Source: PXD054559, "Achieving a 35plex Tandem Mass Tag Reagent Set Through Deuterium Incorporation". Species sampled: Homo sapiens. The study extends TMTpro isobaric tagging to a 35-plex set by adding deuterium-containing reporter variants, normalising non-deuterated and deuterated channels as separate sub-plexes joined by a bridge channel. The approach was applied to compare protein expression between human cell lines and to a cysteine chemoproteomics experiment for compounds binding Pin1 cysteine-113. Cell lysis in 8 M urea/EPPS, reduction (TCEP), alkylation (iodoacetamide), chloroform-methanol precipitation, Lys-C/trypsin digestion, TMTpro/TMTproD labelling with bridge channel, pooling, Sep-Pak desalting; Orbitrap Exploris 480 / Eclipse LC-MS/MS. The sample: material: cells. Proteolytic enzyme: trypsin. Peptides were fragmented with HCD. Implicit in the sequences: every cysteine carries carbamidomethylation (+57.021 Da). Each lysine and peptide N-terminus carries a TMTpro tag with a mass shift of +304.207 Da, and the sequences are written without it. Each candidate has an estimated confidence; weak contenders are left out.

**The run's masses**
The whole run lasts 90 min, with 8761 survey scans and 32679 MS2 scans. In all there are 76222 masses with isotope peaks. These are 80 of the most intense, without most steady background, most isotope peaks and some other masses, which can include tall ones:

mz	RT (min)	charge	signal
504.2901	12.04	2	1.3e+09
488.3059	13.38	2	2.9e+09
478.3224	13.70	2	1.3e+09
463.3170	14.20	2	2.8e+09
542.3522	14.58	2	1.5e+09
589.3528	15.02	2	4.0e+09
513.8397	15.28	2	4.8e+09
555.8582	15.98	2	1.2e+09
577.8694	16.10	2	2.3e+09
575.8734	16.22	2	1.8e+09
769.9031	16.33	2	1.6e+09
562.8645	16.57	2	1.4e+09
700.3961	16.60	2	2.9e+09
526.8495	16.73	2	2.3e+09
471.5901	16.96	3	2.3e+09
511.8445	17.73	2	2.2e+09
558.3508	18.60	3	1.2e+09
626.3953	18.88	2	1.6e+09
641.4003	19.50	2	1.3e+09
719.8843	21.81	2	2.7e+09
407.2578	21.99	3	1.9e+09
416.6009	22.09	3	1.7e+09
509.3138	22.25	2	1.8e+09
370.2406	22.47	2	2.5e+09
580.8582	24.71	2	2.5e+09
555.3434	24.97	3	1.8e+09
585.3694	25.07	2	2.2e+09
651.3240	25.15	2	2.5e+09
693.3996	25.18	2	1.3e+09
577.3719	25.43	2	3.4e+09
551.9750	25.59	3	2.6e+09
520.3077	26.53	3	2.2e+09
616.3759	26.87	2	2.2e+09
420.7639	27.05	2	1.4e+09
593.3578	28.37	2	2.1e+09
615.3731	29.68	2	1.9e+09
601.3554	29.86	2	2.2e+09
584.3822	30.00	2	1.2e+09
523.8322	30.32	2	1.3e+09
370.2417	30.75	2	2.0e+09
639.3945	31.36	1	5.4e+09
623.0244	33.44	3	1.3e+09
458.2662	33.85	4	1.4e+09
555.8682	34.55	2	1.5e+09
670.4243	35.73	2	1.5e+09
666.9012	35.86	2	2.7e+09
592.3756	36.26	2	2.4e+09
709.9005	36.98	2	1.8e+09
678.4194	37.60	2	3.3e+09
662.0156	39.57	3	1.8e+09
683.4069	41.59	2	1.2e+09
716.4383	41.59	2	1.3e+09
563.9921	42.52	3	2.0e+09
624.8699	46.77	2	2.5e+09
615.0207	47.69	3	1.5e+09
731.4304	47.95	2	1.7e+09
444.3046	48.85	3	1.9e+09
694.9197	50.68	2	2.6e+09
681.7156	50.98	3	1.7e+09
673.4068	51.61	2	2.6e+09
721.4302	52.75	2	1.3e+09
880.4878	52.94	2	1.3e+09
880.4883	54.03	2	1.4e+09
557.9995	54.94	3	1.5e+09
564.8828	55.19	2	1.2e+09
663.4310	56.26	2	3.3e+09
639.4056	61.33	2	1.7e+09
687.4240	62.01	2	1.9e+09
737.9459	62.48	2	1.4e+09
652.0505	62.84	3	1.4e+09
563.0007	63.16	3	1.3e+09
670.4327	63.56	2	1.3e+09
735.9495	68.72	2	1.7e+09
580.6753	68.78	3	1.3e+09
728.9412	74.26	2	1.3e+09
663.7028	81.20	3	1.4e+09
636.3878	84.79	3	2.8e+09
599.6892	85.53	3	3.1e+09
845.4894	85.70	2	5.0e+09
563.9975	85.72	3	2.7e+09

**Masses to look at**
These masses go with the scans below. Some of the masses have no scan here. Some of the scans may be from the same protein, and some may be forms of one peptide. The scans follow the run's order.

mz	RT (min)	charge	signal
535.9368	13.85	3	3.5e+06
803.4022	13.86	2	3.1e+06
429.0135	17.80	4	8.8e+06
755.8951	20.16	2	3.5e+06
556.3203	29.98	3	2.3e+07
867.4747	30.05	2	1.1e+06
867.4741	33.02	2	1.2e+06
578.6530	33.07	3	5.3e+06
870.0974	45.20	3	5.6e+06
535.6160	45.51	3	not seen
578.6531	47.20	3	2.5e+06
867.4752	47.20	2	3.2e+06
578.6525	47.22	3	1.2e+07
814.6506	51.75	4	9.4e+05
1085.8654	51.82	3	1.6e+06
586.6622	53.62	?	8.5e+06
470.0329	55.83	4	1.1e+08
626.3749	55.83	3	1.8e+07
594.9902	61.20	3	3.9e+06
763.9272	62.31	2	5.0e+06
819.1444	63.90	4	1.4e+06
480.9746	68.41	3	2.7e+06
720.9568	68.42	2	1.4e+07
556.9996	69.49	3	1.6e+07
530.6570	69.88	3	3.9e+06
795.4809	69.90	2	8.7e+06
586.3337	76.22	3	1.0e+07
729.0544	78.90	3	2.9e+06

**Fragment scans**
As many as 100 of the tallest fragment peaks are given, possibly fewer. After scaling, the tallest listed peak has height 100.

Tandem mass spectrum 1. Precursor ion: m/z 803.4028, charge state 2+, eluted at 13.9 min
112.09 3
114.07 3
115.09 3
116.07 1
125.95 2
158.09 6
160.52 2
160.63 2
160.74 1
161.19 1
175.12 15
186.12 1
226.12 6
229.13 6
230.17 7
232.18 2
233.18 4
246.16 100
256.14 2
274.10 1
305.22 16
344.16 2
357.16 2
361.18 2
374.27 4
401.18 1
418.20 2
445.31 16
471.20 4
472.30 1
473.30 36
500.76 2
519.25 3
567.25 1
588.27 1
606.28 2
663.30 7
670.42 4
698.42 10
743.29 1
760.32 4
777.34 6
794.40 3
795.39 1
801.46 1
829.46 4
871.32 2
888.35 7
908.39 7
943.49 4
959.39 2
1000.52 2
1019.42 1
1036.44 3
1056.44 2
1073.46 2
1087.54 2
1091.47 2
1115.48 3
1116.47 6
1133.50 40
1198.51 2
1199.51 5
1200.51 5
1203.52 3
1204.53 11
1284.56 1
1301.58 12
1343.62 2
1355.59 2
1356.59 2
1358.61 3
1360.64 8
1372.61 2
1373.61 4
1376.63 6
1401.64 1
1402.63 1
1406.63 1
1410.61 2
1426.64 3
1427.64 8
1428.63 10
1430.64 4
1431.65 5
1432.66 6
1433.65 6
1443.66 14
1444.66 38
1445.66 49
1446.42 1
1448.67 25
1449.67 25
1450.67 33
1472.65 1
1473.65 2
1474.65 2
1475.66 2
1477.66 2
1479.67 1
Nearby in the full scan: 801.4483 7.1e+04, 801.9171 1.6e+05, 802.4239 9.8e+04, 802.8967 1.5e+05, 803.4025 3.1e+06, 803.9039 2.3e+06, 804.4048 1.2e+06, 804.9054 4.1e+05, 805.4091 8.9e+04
Peak annotations: y1 175.12, y2 246.16, y3 361.18, y4 418.20, y5 519.25, y6 606.28, y7 663.30, y8 777.34, y9 908.39, y10 1036.44, y11 1133.50, y11²⁺ 567.25, y12 1204.53, b2 473.30, b4 698.42, b5 829.46, b6 943.49, b7 1000.52, b8 1087.54, b11 1360.64, y1-NH3 158.09, y2-NH3 229.13, y3-NH3 344.16, y4-NH3 401.18, y6-H2O 588.27, y8-NH3 760.32, y10-NH3 1019.42, y11-H2O 1115.48, y11-NH3 1116.47, b11-NH3 1343.62, a1 374.27, a2 445.31, a4 670.42, a5 801.46, precursor-H2O²⁺ 794.40, int(PQ) 226.12, int(TGD) 274.10, int(PQM) 357.16, int(PQMN) 471.20, R-NH3 immonium 112.09, tag ion 305.22
Best match: PAPQMNGSTGDAR (prob. 0.99)

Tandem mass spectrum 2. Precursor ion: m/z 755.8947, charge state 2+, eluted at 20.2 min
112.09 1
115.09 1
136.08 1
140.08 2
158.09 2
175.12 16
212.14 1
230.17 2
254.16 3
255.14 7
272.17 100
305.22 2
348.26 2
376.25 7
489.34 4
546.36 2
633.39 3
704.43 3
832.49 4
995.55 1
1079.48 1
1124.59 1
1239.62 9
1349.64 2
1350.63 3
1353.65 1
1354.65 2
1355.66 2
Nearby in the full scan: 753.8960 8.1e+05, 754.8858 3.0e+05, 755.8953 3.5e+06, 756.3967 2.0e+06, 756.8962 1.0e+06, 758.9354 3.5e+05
Peak annotations: y1 175.12, y2 272.17, b1 376.25, b2 489.34, b3 546.36, b4 633.39, b5 704.43, b6 832.49, b7 995.55, b8 1124.59, b9 1239.62, y1-NH3 158.09, y2-H2O 254.16, y2-NH3 255.14, a1 348.26, R-NH3 immonium 112.09, Y immonium 136.08, tag ion 305.22
Best match: ALGSAQYEDPR (prob. 0.99)

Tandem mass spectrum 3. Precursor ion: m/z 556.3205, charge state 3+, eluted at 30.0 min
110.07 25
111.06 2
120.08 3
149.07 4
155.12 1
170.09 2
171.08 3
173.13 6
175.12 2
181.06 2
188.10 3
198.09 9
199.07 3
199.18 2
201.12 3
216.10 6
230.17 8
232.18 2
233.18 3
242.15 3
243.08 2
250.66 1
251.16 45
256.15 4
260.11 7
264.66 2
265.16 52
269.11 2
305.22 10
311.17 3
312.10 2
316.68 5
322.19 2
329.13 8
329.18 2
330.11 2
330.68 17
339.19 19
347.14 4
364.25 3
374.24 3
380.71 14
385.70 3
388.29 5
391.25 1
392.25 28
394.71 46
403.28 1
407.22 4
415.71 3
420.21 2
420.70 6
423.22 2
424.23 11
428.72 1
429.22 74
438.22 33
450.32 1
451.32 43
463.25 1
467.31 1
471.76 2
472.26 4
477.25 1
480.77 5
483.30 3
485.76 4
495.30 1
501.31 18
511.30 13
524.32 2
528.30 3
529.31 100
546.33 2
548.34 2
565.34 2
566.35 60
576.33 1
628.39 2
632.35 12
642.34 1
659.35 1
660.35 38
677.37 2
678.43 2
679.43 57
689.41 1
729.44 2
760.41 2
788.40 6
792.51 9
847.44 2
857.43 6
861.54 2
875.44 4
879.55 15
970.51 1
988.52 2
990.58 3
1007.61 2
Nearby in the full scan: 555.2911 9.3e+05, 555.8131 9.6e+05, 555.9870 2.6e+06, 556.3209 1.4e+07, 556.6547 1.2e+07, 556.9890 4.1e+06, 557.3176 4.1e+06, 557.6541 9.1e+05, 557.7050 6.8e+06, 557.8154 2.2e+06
Peak annotations: y1 451.32, y2 566.35, y3 679.43, y4 792.51, y5 879.55, y6 1007.61, b1 392.25, b2 529.31, b2²⁺ 265.16, b3 660.35, b3²⁺ 330.68, b4 788.40, b4²⁺ 394.71, b5 875.44, b5²⁺ 438.22, b6 988.52, y2-H2O 548.34, y5-H2O 861.54, y6-NH3 990.58, y6-H2O²⁺ 495.30, b2-H2O 511.30, b2-H2O²⁺ 256.15, b3-H2O 642.34, b4-H2O²⁺ 385.70, b5-H2O 857.43, b5-H2O²⁺ 429.22, b6-H2O 970.51, b6-H2O²⁺ 485.76, a1 364.25, a2 501.31, a3 632.35, a4 760.41, a5 847.44, int(SI-CO) 173.13, int(QS-CO) 188.10, int(QS-H2O) 198.09, int(SI) 201.12, int(QS) 216.10, int(MQ) 260.11, int(HM) 269.11, int(QSI-H2O) 311.17, int(MQS-H2O) 329.13, int(QSI) 329.18, int(MQS) 347.14, H immonium 110.07, tag ion 305.22
Best match: SHMQSIIDK (prob. 0.99)

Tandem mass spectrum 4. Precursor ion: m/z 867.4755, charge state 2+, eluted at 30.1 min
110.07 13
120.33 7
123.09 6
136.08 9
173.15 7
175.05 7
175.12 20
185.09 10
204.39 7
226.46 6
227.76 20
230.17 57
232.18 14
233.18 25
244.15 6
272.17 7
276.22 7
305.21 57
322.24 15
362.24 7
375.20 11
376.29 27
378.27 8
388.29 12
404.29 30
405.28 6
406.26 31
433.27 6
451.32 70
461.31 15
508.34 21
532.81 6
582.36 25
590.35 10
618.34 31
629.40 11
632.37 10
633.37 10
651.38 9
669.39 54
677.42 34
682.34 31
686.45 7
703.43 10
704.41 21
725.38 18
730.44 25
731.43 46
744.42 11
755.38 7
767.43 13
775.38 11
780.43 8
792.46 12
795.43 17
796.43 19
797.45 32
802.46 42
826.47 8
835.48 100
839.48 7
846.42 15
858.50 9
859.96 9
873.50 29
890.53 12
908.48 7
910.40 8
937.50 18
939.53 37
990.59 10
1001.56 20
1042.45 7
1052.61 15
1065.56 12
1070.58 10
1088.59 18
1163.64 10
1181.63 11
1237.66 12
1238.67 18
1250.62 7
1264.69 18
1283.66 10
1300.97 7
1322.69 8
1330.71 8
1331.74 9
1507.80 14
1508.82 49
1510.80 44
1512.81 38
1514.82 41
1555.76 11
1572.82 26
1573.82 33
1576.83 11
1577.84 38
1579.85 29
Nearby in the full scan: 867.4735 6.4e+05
Peak annotations: y1 451.32, y2 582.36, y3 669.39, y4 797.45, y6 939.53, y7 1052.61, b1 406.26, b3 682.34, b4 795.43, b6 937.50, b7 1065.56, y3-H2O 651.38, y4-NH3 780.43, y8-H2O 1163.64, y9-CH4SO 1264.69, b3-CH4SO 618.34, b4-CH4SO 731.43, b5-CH4SO 802.46, b6-CH4SO 873.50, b7-CH4SO 1001.56, b8-CH4SO 1088.59, a1 378.27, a4 767.43, precursor-CH4SO²⁺ 835.48, tag ion 305.21
Best match: TM(+15.99)ELAAQSMK (prob. 0.99)

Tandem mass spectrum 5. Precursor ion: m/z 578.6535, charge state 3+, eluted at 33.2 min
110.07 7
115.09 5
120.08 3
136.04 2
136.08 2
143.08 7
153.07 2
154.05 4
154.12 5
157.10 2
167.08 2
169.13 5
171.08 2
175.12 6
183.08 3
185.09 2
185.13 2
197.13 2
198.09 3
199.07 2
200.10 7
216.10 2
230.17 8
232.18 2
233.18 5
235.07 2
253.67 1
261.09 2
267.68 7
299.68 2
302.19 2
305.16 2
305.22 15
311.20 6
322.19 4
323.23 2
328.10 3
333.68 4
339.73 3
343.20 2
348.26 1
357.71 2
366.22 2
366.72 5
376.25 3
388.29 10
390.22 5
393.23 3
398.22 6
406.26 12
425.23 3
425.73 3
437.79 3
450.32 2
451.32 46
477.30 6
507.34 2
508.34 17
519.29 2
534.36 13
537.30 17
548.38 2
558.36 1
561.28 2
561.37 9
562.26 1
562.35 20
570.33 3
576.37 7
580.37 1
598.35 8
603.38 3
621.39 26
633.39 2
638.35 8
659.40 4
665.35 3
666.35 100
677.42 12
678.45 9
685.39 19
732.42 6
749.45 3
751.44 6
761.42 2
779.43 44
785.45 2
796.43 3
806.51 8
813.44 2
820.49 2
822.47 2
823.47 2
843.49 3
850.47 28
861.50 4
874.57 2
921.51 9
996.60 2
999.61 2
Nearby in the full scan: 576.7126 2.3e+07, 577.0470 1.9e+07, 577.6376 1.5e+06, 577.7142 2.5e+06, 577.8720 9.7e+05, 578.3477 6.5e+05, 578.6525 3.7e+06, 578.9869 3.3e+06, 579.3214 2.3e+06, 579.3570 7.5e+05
Peak annotations: y1 451.32, y2 598.35, y2²⁺ 299.68, y3 685.39, y3²⁺ 343.20, y4 813.44, b1 406.26, b2 537.30, b3 666.35, b4 779.43, b5 850.47, b6 921.51, y2-CH4SO 534.36, y2-CH4SO²⁺ 267.68, y3-CH4SO 621.39, y3-CH4SO²⁺ 311.20, y4-CH4SO 749.45, y4-NH3 796.43, y4-H2O²⁺ 398.22, y5-CH4SO 820.49, b2-H2O 519.29, b4-H2O 761.42, a3 638.35, a4 751.44, a5 822.47, int(AA-CO) 115.09, int(AA) 143.08, int(LA) 185.13, int(QS-H2O) 198.09, int(AQ) 200.10, int(QS) 216.10, int(SM(+15.99)) 235.07, int(ME) 261.09, tag ion 305.22, a5 13C 823.47
Best match: TMELAAQSM(+15.99)K (prob. 0.99)

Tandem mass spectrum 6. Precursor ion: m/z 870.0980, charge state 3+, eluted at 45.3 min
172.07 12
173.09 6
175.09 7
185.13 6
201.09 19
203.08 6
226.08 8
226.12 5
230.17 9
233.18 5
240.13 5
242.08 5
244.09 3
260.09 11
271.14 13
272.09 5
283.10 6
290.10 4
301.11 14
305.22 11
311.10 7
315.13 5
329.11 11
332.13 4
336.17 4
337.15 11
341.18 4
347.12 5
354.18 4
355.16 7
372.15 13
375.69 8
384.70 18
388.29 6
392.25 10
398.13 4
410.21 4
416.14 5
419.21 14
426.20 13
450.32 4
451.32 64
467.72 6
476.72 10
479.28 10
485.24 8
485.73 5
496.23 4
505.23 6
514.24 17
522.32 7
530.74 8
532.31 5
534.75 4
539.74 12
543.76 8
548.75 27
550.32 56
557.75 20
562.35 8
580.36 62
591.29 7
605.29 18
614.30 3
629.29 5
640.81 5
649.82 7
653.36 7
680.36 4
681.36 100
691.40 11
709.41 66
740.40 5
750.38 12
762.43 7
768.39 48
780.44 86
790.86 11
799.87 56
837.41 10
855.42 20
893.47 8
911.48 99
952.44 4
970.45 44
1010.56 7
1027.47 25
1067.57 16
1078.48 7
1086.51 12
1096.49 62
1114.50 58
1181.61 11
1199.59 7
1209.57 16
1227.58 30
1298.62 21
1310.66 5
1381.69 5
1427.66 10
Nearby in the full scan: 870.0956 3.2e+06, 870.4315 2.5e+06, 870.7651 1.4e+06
Peak annotations: y1 451.32, y2 580.36, y3 709.41, y4 780.44, y5 911.48, y6 1010.56, y7 1067.57, y8 1181.61, y9 1310.66, y10 1381.69, b1 392.25, b2 479.28, b3 550.32, b4 681.36, b5 768.39, b6 855.42, b7 970.45, b8 1027.47, b9 1114.50, b10 1227.58, b11 1298.62, b12 1427.66, y2-H2O 562.35, y3-H2O 691.40, y4-H2O 762.43, y5-H2O 893.47, b3-H2O 532.31, b5-H2O 750.38, b6-H2O 837.41, b7-H2O 952.44, b9-H2O 1096.49, b10-H2O 1209.57, a3 522.32, a4 653.36, a5 740.40, a9 1086.51, a10 1199.59, int(NG) 172.07, int(AE-CO) 173.09, int(AM-CO) 175.09, int(LA) 185.13, int(AE) 201.09, int(AM) 203.08, int(EN-H2O) 226.08, int(SDG-H2O) 242.08, int(EN) 244.09, int(SDG) 260.09, int(NGV) 271.14, int(SSD-H2O) 272.09, int(ENG-H2O) 283.10, int(SSD) 290.10, int(ENG) 301.11, int(AEN) 315.13, int(MAE) 332.13, int(SSDG) 347.12, int(AENG) 372.15, tag ion 305.22
Best match: SSAMSSDGSLAENGVMAEEK (prob. 0.99)

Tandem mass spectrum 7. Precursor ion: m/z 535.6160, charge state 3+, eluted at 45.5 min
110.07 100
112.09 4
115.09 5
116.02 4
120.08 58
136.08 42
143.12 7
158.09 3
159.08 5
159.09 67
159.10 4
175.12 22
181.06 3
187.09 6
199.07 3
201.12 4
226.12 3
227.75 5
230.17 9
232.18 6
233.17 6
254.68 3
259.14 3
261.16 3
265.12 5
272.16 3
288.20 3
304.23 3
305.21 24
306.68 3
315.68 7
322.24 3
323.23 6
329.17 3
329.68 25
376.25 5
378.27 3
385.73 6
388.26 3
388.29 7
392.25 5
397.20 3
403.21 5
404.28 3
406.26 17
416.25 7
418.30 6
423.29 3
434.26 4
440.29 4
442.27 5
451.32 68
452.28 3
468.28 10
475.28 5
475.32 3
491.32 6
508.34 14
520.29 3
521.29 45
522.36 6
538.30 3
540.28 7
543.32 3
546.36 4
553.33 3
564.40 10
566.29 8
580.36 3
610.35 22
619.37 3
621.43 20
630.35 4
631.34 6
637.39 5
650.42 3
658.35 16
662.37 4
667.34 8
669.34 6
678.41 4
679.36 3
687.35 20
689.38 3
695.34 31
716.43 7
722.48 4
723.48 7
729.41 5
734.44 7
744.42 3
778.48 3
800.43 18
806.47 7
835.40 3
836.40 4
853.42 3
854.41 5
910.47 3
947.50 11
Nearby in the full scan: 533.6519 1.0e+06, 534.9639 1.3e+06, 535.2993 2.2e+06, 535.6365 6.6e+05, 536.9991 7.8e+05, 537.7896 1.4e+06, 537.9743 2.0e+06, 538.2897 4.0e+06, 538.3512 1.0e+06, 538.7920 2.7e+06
Peak annotations: y1 175.12, y4 540.28, y5 687.35, y6 800.43, y7 947.50, b1 406.26, b2 521.29, b3 658.35, b3²⁺ 329.68, b4²⁺ 403.21, y1-NH3 158.09, y2-NH3 259.14, y5-H2O 669.34, a1 378.27, a3 630.35, int(FI-CO) 233.17, int(FI) 261.16, int(TY) 265.12, H immonium 110.07, R-NH3 immonium 112.09, F immonium 120.08, Y immonium 136.08, tag ion 305.21
Best match: TDHFIFTYTR (prob. 0.98)

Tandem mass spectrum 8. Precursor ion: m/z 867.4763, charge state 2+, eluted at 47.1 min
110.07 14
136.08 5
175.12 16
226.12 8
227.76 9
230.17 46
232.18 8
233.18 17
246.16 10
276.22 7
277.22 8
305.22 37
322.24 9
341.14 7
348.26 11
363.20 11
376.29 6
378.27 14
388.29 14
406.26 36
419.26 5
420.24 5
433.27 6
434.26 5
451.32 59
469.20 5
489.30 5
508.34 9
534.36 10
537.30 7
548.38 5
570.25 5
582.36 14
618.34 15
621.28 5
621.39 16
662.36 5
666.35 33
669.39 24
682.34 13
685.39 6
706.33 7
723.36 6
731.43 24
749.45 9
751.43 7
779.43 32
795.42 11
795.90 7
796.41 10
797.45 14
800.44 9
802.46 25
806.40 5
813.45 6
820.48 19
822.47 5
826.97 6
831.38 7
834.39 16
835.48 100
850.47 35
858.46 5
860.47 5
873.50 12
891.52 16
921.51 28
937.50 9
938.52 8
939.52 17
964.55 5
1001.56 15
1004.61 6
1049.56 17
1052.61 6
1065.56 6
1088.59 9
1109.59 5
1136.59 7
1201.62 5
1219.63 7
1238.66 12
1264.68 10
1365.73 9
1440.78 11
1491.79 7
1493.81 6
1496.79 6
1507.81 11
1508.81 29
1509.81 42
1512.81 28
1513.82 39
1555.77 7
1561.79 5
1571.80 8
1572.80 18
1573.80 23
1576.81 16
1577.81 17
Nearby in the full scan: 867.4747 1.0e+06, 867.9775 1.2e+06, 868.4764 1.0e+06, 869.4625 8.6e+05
The same neutral mass as scan 5, in a different charge state, but 14 min later. Recurring here: that scan's b2, b3, b4, b5, b6, y1, y3 and y4.
Peak annotations: y1 451.32, y3 685.39, y4 813.45, b1 406.26, b2 537.30, b3 666.35, b4 779.43, b5 850.47, b6 921.51, b7 1049.56, b8 1136.59, y2-CH4SO 534.36, y3-CH4SO 621.39, y4-CH4SO 749.45, y5-CH4SO 820.48, y6-CH4SO 891.52, y6-H2O 937.50, y7-CH4SO 1004.61, b9-CH4SO 1219.63, a1 378.27, a4 751.43, a5 822.47, precursor-CH4SO²⁺ 835.48, tag ion 305.22
Best match: TMELAAQSM(+15.99)K (prob. 0.95)

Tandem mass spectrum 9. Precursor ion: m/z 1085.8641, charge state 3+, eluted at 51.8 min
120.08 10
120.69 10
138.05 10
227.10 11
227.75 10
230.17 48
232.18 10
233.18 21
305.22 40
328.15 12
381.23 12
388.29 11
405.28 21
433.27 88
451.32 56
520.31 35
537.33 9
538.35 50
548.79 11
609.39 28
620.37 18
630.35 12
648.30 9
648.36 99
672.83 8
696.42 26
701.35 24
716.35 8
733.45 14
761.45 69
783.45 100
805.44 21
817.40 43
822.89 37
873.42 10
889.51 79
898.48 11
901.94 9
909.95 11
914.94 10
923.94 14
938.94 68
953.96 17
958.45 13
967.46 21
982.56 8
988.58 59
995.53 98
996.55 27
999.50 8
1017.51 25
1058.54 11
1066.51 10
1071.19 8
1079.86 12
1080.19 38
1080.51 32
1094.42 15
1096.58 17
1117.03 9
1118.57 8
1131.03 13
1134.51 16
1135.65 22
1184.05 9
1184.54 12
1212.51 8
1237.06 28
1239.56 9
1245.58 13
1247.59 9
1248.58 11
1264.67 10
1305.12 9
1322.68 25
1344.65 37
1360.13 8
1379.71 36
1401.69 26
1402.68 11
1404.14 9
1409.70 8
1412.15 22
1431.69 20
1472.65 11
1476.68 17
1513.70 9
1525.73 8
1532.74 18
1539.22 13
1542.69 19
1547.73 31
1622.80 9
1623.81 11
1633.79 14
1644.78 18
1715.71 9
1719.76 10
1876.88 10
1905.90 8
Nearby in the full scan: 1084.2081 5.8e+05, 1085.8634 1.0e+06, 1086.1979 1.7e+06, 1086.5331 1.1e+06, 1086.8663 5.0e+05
Peak annotations: y1 451.32, y2 538.35, y3 609.39, y4 696.42, y5 783.45, y6 898.48, y7 995.53, y8 1096.58, y8²⁺ 548.79, y10 1344.65, y10²⁺ 672.83, y11 1431.69, y11²⁺ 716.35, y12 1532.74, y13 1633.79, y13²⁺ 817.40, y16 1876.88, y16²⁺ 938.94, y19²⁺ 1134.51, y20²⁺ 1184.05, y24²⁺ 1412.15, b1 433.27, b2 520.31, b3 648.36, b4 761.45, b5 889.51, b6 988.58, b7 1135.65, b8 1264.67, b9 1379.71, b12 1622.80, y21-NH3²⁺ 1239.56, y23-NH3²⁺ 1360.13, b3-H2O 630.35, a1 405.28, a3 620.37, a4 733.45, precursor-H2O³⁺ 1079.86, precursor-NH3³⁺ 1080.19, F immonium 120.08, tag ion 305.22, b12 13C 1623.81
Best match: QSQIQVFEDGADTTSPETPDSSASK, carrying a sodium ion in place of a proton (+21.982 Da) at an undetermined site (prob. 0.90)

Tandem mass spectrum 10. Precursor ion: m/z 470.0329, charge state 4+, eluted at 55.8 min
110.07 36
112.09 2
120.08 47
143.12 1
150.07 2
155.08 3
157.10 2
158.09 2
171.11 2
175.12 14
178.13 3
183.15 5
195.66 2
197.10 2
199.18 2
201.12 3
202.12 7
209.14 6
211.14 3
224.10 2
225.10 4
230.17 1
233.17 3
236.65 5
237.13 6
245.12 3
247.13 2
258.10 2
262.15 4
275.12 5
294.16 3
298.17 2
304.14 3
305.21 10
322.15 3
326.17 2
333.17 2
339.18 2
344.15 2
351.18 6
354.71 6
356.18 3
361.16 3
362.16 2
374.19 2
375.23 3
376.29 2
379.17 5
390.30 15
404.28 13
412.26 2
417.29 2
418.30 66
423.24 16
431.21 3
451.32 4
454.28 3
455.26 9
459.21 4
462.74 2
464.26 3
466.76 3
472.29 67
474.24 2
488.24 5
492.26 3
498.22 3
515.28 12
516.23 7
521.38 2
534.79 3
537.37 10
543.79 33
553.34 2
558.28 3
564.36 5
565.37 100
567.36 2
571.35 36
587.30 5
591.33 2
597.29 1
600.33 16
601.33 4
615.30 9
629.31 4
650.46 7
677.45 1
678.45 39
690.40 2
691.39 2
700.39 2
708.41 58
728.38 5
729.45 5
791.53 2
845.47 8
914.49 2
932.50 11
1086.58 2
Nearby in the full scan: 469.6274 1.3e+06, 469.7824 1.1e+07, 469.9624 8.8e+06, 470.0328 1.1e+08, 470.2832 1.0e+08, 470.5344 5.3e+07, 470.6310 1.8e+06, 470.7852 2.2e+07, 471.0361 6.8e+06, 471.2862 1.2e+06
Peak annotations: y1 175.12, y2 262.15, y3 375.23, y4 472.29, y4²⁺ 236.65, y5 571.35, y6 708.41, y6²⁺ 354.71, y7 845.47, y7²⁺ 423.24, y8 932.50, y8²⁺ 466.76, y9²⁺ 515.28, y10 1086.58, y10²⁺ 543.79, y11²⁺ 600.33, b1 418.30, b2 565.37, b3 678.45, b4 791.53, y1-NH3 158.09, y2-NH3 245.12, y4-H2O 454.28, y4-NH3 455.26, y5-H2O 553.34, y6-H2O 690.40, y6-NH3 691.39, y8-H2O 914.49, y10-H2O²⁺ 534.79, y11-H2O²⁺ 591.33, a1 390.30, a2 537.37, a3 650.46, int(LG-CO) 143.12, int(GP) 155.08, int(LG) 171.11, int(PL-CO) 183.15, int(SH-CO) 197.10, int(LS) 201.12, int(HV-CO) 209.14, int(PL) 211.14, int(SH) 225.10, int(HV) 237.13, int(HH-CO) 247.13, int(HH) 275.12, int(PLS) 298.17, int(PSH-H2O) 304.14, int(PSH) 322.15, int(SHH-H2O) 344.15, int(SHH) 362.16, int(HHV) 374.19, int(GPSH) 379.17, int(PSHH) 459.21, int(PSHHV) 558.28, H immonium 110.07, R-NH3 immonium 112.09, F immonium 120.08, tag ion 305.21
Best match: IFILGPSHHVPLSR (prob. 0.99)

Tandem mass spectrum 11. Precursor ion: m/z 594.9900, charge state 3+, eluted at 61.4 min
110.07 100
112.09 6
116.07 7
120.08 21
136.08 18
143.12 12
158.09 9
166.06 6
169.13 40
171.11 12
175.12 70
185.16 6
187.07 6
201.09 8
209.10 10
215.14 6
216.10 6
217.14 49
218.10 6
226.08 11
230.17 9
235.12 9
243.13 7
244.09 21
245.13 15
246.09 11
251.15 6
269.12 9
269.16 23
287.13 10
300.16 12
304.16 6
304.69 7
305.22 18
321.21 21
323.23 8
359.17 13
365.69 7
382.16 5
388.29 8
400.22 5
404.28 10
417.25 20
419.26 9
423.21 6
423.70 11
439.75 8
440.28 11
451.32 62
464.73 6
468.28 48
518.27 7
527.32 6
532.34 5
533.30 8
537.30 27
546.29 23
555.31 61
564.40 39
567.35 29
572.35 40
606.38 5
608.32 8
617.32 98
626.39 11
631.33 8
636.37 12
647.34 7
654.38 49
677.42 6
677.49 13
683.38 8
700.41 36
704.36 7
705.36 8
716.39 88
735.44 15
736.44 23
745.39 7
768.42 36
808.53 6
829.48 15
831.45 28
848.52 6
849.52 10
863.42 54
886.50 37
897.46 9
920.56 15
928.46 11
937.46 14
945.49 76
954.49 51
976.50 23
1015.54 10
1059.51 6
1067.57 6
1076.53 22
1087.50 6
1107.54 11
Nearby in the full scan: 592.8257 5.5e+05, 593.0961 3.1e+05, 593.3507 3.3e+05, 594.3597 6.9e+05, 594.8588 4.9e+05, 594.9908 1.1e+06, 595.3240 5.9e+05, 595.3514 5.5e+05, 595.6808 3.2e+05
Peak annotations: y1 175.12, y2 304.16, y3 417.25, y4 546.29, y5 617.32, y6 716.39, y7 829.48, y8 886.50, y9 1015.54, b1 468.28, b2 555.31, b3 654.38, b4 768.42, b5 897.46, b6 954.49, b7 1067.57, y1-NH3 158.09, y2-NH3 287.13, y3-NH3 400.22, b2-H2O 537.30, b3-H2O 636.37, b6-NH3 937.46, a1 440.28, a2 527.32, a3 626.39, int(EGL) 300.16, R-NH3 immonium 112.09, Y immonium 136.08, tag ion 305.22
Best match: YSVNEGLVAEIER (prob. 0.99)

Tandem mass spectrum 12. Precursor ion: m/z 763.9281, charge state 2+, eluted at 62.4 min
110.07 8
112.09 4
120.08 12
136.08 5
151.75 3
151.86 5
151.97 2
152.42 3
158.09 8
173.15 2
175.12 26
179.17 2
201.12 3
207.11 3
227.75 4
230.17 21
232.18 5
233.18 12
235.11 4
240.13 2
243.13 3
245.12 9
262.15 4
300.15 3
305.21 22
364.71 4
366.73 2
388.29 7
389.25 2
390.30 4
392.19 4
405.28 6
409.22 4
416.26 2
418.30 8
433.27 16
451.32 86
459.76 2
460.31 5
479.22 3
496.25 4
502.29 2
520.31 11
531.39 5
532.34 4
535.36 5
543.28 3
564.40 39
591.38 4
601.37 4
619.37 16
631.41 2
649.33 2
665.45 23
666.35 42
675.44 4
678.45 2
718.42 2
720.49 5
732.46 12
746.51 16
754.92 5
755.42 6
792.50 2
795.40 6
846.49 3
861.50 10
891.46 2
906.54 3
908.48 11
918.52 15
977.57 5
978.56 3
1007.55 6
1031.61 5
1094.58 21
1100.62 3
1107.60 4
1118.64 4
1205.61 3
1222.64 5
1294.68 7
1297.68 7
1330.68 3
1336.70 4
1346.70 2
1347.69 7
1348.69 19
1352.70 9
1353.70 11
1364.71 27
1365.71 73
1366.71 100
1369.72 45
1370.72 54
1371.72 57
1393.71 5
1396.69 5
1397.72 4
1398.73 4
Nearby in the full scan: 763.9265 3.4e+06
Peak annotations: y1 175.12, y2 262.15, y3 409.22, y4 496.25, y6 666.35, y7 795.40, y8 908.48, y9 1007.55, y10 1094.58, b1 433.27, b2 520.31, b3 619.37, b4 732.46, b5 861.50, b6 918.52, b7 1031.61, b8 1118.64, y1-NH3 158.09, y2-NH3 245.12, y3-NH3 392.19, y4-NH3 479.22, y6-NH3 649.33, y8-NH3 891.46, b2-H2O 502.29, b3-H2O 601.37, b8-H2O 1100.62, a1 405.28, a3 591.38, precursor-H2O²⁺ 754.92, precursor-NH3²⁺ 755.42, int(LEG) 300.15, R-NH3 immonium 112.09, F immonium 120.08, tag ion 305.21
Best match: QSVLEGLSFSR (prob. 0.99)

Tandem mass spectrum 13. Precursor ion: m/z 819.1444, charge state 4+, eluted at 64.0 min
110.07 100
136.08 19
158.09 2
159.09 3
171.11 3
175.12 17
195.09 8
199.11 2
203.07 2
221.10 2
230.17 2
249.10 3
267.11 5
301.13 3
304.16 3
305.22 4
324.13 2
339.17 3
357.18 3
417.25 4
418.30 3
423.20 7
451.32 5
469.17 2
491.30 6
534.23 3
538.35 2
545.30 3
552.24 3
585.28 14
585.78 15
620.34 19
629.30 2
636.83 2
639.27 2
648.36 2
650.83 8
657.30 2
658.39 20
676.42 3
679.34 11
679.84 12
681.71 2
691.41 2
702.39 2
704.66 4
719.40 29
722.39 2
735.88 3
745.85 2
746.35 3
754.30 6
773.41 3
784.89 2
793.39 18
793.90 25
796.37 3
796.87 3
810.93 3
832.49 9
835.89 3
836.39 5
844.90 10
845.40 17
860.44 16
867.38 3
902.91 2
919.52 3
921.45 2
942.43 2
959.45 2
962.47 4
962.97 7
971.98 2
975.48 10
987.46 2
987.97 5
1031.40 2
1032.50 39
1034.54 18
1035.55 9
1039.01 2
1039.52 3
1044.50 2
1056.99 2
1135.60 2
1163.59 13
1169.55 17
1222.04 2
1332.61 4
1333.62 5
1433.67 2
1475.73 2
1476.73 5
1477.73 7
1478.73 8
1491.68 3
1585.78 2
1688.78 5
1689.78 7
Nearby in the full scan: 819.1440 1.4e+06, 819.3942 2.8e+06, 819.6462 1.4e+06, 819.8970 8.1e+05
Peak annotations: y1 175.12, y2 304.16, y3 417.25, y4 545.30, y5 658.39, y6 773.41, y7 860.44, y8 975.48, y9 1032.50, y10 1169.55, y10²⁺ 585.28, y11 1332.61, y12 1433.67, y13²⁺ 745.85, y14²⁺ 796.37, y15 1688.78, y15²⁺ 844.90, y18²⁺ 987.46, b1 491.30, b2 620.34, b3 719.40, b4 832.49, b5 919.52, b6 1034.54, b7 1163.59, b8²⁺ 650.83, b9²⁺ 679.34, b10²⁺ 735.88, b11 1585.78, b11²⁺ 793.39, y1-NH3 158.09, y15-H2O²⁺ 835.89, y15-NH3²⁺ 836.39, b15-H2O²⁺ 962.47, a3 691.41, a7 1135.60, int(GI) 171.11, int(HG) 195.09, int(PT) 199.11, int(SD) 203.07, int(EH-H2O) 249.10, int(EH) 267.11, int(YH) 301.13, int(EHG) 324.13, int(DLQ) 357.18, int(HGID) 423.20, int(SDEH) 469.17, int(PTGTYH) 657.30, H immonium 110.07, Y immonium 136.08, W immonium 159.09, tag ion 305.22, y10²⁺ 13C 585.78, b9²⁺ 13C 679.84, y13²⁺ 13C 746.35, b11²⁺ 13C 793.90, y14²⁺ 13C 796.87, y15²⁺ 13C 845.40, b15-H2O²⁺ 13C 962.97, y11 13C 1333.62, y15 13C 1689.78
Best match: WEVISDEHGIDPTGTYHGDSDLQLER (prob. 0.99)

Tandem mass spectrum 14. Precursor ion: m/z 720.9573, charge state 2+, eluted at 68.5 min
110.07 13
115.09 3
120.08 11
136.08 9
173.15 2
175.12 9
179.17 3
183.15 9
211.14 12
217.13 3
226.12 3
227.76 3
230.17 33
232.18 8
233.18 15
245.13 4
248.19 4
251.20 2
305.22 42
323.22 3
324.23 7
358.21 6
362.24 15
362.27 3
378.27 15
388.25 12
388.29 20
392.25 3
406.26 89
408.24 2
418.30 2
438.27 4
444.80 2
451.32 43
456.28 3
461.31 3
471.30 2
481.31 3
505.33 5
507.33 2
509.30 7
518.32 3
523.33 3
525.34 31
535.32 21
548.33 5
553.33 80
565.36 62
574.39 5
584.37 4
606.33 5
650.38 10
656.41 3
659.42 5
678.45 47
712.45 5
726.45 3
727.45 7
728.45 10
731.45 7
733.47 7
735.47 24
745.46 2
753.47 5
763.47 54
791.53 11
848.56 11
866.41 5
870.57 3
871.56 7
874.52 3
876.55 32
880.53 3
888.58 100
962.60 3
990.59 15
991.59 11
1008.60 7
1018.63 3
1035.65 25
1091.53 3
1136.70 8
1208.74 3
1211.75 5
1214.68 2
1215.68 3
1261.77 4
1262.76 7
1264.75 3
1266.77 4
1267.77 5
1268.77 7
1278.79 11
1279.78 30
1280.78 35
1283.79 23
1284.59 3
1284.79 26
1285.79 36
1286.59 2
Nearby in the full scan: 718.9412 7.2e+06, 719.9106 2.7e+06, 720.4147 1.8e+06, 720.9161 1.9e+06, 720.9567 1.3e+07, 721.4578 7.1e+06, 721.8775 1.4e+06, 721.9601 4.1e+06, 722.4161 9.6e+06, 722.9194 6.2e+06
Peak annotations: y1 451.32, y2 565.36, y3 678.45, y4 791.53, y5 888.58, y5²⁺ 444.80, y6 1035.65, b1 406.26, b2 553.33, b3 650.38, b4 763.47, b5 876.55, b6 990.59, y2-NH3 548.33, y5-NH3 871.56, y6-NH3 1018.63, b2-H2O 535.32, b4-H2O 745.46, a1 378.27, a2 525.34, a4 735.47, a5 848.56, a6 962.60, precursor-NH3²⁺ 712.45, int(PL-CO) 183.15, int(PL) 211.14, int(FP-CO) 217.13, int(FP) 245.13, int(PLL) 324.23, int(FPL) 358.21, int(PLLN) 438.27, int(FPLL) 471.30, F immonium 120.08, tag ion 305.22
Best match: TFPLLNK (prob. 0.99)

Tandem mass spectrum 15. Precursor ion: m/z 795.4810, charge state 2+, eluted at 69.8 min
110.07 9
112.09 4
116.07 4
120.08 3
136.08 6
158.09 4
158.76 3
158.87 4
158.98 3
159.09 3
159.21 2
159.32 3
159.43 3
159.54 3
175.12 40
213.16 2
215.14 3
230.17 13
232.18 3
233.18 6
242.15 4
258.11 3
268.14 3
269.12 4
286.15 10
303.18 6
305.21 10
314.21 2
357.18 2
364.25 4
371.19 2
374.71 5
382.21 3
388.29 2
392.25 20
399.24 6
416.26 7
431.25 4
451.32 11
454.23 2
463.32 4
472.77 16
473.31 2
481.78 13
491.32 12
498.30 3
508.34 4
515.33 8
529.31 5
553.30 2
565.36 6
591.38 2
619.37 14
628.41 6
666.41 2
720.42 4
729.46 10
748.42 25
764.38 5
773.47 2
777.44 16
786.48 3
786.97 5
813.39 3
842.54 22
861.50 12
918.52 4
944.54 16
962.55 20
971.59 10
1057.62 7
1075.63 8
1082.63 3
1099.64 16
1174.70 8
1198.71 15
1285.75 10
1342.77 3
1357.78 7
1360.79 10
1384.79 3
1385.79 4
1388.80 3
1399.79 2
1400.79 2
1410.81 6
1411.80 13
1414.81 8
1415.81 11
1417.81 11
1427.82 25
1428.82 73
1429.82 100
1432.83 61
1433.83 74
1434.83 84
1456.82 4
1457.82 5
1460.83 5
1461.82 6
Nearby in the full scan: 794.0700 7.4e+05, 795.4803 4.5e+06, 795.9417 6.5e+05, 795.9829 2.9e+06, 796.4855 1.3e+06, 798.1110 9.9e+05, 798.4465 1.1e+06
Peak annotations: y1 175.12, y2 303.18, y3 416.26, y4 515.33, y5 628.41, y6 729.46, y7 842.54, y8 971.59, y9 1099.64, y10 1198.71, b1 392.25, b2 491.32, b3 619.37, b4 748.42, b5 861.50, b6 962.55, b7 1075.63, b8 1174.70, y1-NH3 158.09, y2-NH3 286.15, y3-NH3 399.24, y4-NH3 498.30, y9-NH3 1082.63, b2-H2O 473.31, b6-H2O 944.54, b7-H2O 1057.62, a1 364.25, a2 463.32, a3 591.38, a4 720.42, precursor-H2O²⁺ 786.48, precursor-NH3²⁺ 786.97, int(TIV) 314.21, int(VQE) 357.18, int(QEL) 371.19, R-NH3 immonium 112.09, tag ion 305.21
Best match: SVQELTIVLQR (prob. 0.99)

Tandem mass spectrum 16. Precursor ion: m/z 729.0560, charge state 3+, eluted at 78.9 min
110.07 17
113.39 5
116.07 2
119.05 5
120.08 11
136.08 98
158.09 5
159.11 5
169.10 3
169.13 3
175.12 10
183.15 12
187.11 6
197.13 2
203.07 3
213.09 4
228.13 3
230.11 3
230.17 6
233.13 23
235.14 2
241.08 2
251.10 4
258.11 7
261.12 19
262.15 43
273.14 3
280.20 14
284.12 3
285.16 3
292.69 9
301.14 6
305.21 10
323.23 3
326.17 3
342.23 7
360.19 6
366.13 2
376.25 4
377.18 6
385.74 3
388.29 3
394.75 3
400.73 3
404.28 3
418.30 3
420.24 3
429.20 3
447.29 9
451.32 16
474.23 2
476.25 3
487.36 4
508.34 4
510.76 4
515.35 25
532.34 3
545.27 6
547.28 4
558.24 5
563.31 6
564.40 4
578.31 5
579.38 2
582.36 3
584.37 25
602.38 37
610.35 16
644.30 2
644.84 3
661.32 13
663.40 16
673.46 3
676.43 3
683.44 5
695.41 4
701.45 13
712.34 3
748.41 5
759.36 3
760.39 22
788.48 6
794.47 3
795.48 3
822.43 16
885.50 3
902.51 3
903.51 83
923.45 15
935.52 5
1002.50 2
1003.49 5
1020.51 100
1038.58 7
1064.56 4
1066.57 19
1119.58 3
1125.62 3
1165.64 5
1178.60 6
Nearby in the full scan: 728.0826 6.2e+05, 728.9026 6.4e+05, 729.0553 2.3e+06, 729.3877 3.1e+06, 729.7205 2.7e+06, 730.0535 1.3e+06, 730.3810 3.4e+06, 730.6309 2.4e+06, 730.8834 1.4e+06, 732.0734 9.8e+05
Peak annotations: y1 175.12, y2 262.15, y3 377.18, y4 476.25, y5 547.28, y6 661.32, y7 760.39, y8 923.45, y9 1020.51, y9²⁺ 510.76, y10 1119.58, b2 515.35, b3 602.38, b4 701.45, b5 788.48, b6 903.51, b7 1066.57, b8 1165.64, y1-NH3 158.09, y4-NH3²⁺ 230.11, y6-NH3 644.30, y9-H2O 1002.50, y9-NH3 1003.49, b3-H2O 584.37, b4-H2O 683.44, b6-H2O 885.50, a2 487.36, a4 673.46, a7 1038.58, int(SV-CO) 159.11, int(SV-H2O) 169.10, int(VP-CO) 169.13, int(SV) 187.11, int(VP) 197.13, int(SD) 203.07, int(PY-CO) 233.13, int(PY) 261.12, int(VNA) 285.16, int(YVP) 360.19, int(SDY) 366.13, int(PYVN) 474.23, int(PYVNA) 545.27, Y immonium 136.08, tag ion 305.21
Best match: PISVSDYVPYVNAVDSR (prob. 0.99)

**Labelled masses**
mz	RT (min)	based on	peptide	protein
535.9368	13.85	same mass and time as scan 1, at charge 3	PAPQMNGSTGDAR	FAM120A
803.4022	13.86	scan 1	PAPQMNGSTGDAR	FAM120A
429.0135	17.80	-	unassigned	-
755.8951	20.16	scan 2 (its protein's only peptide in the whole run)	ALGSAQYEDPR	DIDO1 (rests on one peptide)
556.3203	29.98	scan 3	SHMQSIIDK	RC3H2 (or a close relative)
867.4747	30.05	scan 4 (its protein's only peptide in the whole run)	TM(+15.99)ELAAQSMK	CHMP4A (rests on one peptide)
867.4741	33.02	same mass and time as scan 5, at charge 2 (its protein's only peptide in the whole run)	TMELAAQSM(+15.99)K	CHMP4A (rests on one peptide)
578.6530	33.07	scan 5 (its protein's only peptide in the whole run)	TMELAAQSM(+15.99)K	CHMP4A (rests on one peptide)
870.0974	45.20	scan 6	SSAMSSDGSLAENGVMAEEK	FAM120A
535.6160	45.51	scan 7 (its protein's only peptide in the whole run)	TDHFIFTYTR	LRRC42 (rests on one peptide)
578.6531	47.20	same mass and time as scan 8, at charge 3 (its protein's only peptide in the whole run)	TMELAAQSM(+15.99)K	CHMP4A (rests on one peptide)
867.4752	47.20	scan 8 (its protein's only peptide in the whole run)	TMELAAQSM(+15.99)K	CHMP4A (rests on one peptide)
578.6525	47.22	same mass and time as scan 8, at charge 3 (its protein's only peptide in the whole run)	TMELAAQSM(+15.99)K	CHMP4A (rests on one peptide)
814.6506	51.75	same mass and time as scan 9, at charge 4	QSQIQVFEDGADTTSPETPDSSASK with a sodium ion in place of a proton (+21.982 Da) (unlocalised)	DCTN1
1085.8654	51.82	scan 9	QSQIQVFEDGADTTSPETPDSSASK + a sodium ion in place of a proton (+21.982 Da) (site open)	DCTN1
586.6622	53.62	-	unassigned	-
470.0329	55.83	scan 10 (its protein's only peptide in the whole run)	IFILGPSHHVPLSR	MEMO1 (rests on one peptide)
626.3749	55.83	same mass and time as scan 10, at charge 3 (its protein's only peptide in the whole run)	IFILGPSHHVPLSR	MEMO1 (rests on one peptide)
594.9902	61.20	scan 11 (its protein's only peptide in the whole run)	YSVNEGLVAEIER	NEDD1 (rests on one peptide)
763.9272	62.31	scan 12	QSVLEGLSFSR	FAM120A
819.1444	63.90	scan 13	WEVISDEHGIDPTGTYHGDSDLQLER	TUBB4B (or a close relative)
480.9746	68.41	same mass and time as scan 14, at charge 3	TFPLLNK	RC3H2
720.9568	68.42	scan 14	TFPLLNK	RC3H2
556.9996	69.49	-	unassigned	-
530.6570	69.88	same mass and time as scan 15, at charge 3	SVQELTIVLQR	RC3H2
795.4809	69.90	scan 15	SVQELTIVLQR	RC3H2
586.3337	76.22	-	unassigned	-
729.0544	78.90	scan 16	PISVSDYVPYVNAVDSR	RC3H2

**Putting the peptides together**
- Scans 1, 6 and 12: 3 peptides of Constitutive coactivator of PPAR-gamma-like protein 1 (FAM120A, Q9NZB2). These scans cover residues 840-850 and 1040-1072 of its 1118 residues.
- Scans 3, 14, 15 and 16: 4 peptides of Roquin-2 (RC3H2, Q9HBD1). These scans cover residues 312-320, 330-340, 456-462 and 934-950 of its 1191 residues. 1 of the peptides could also come from a close relative.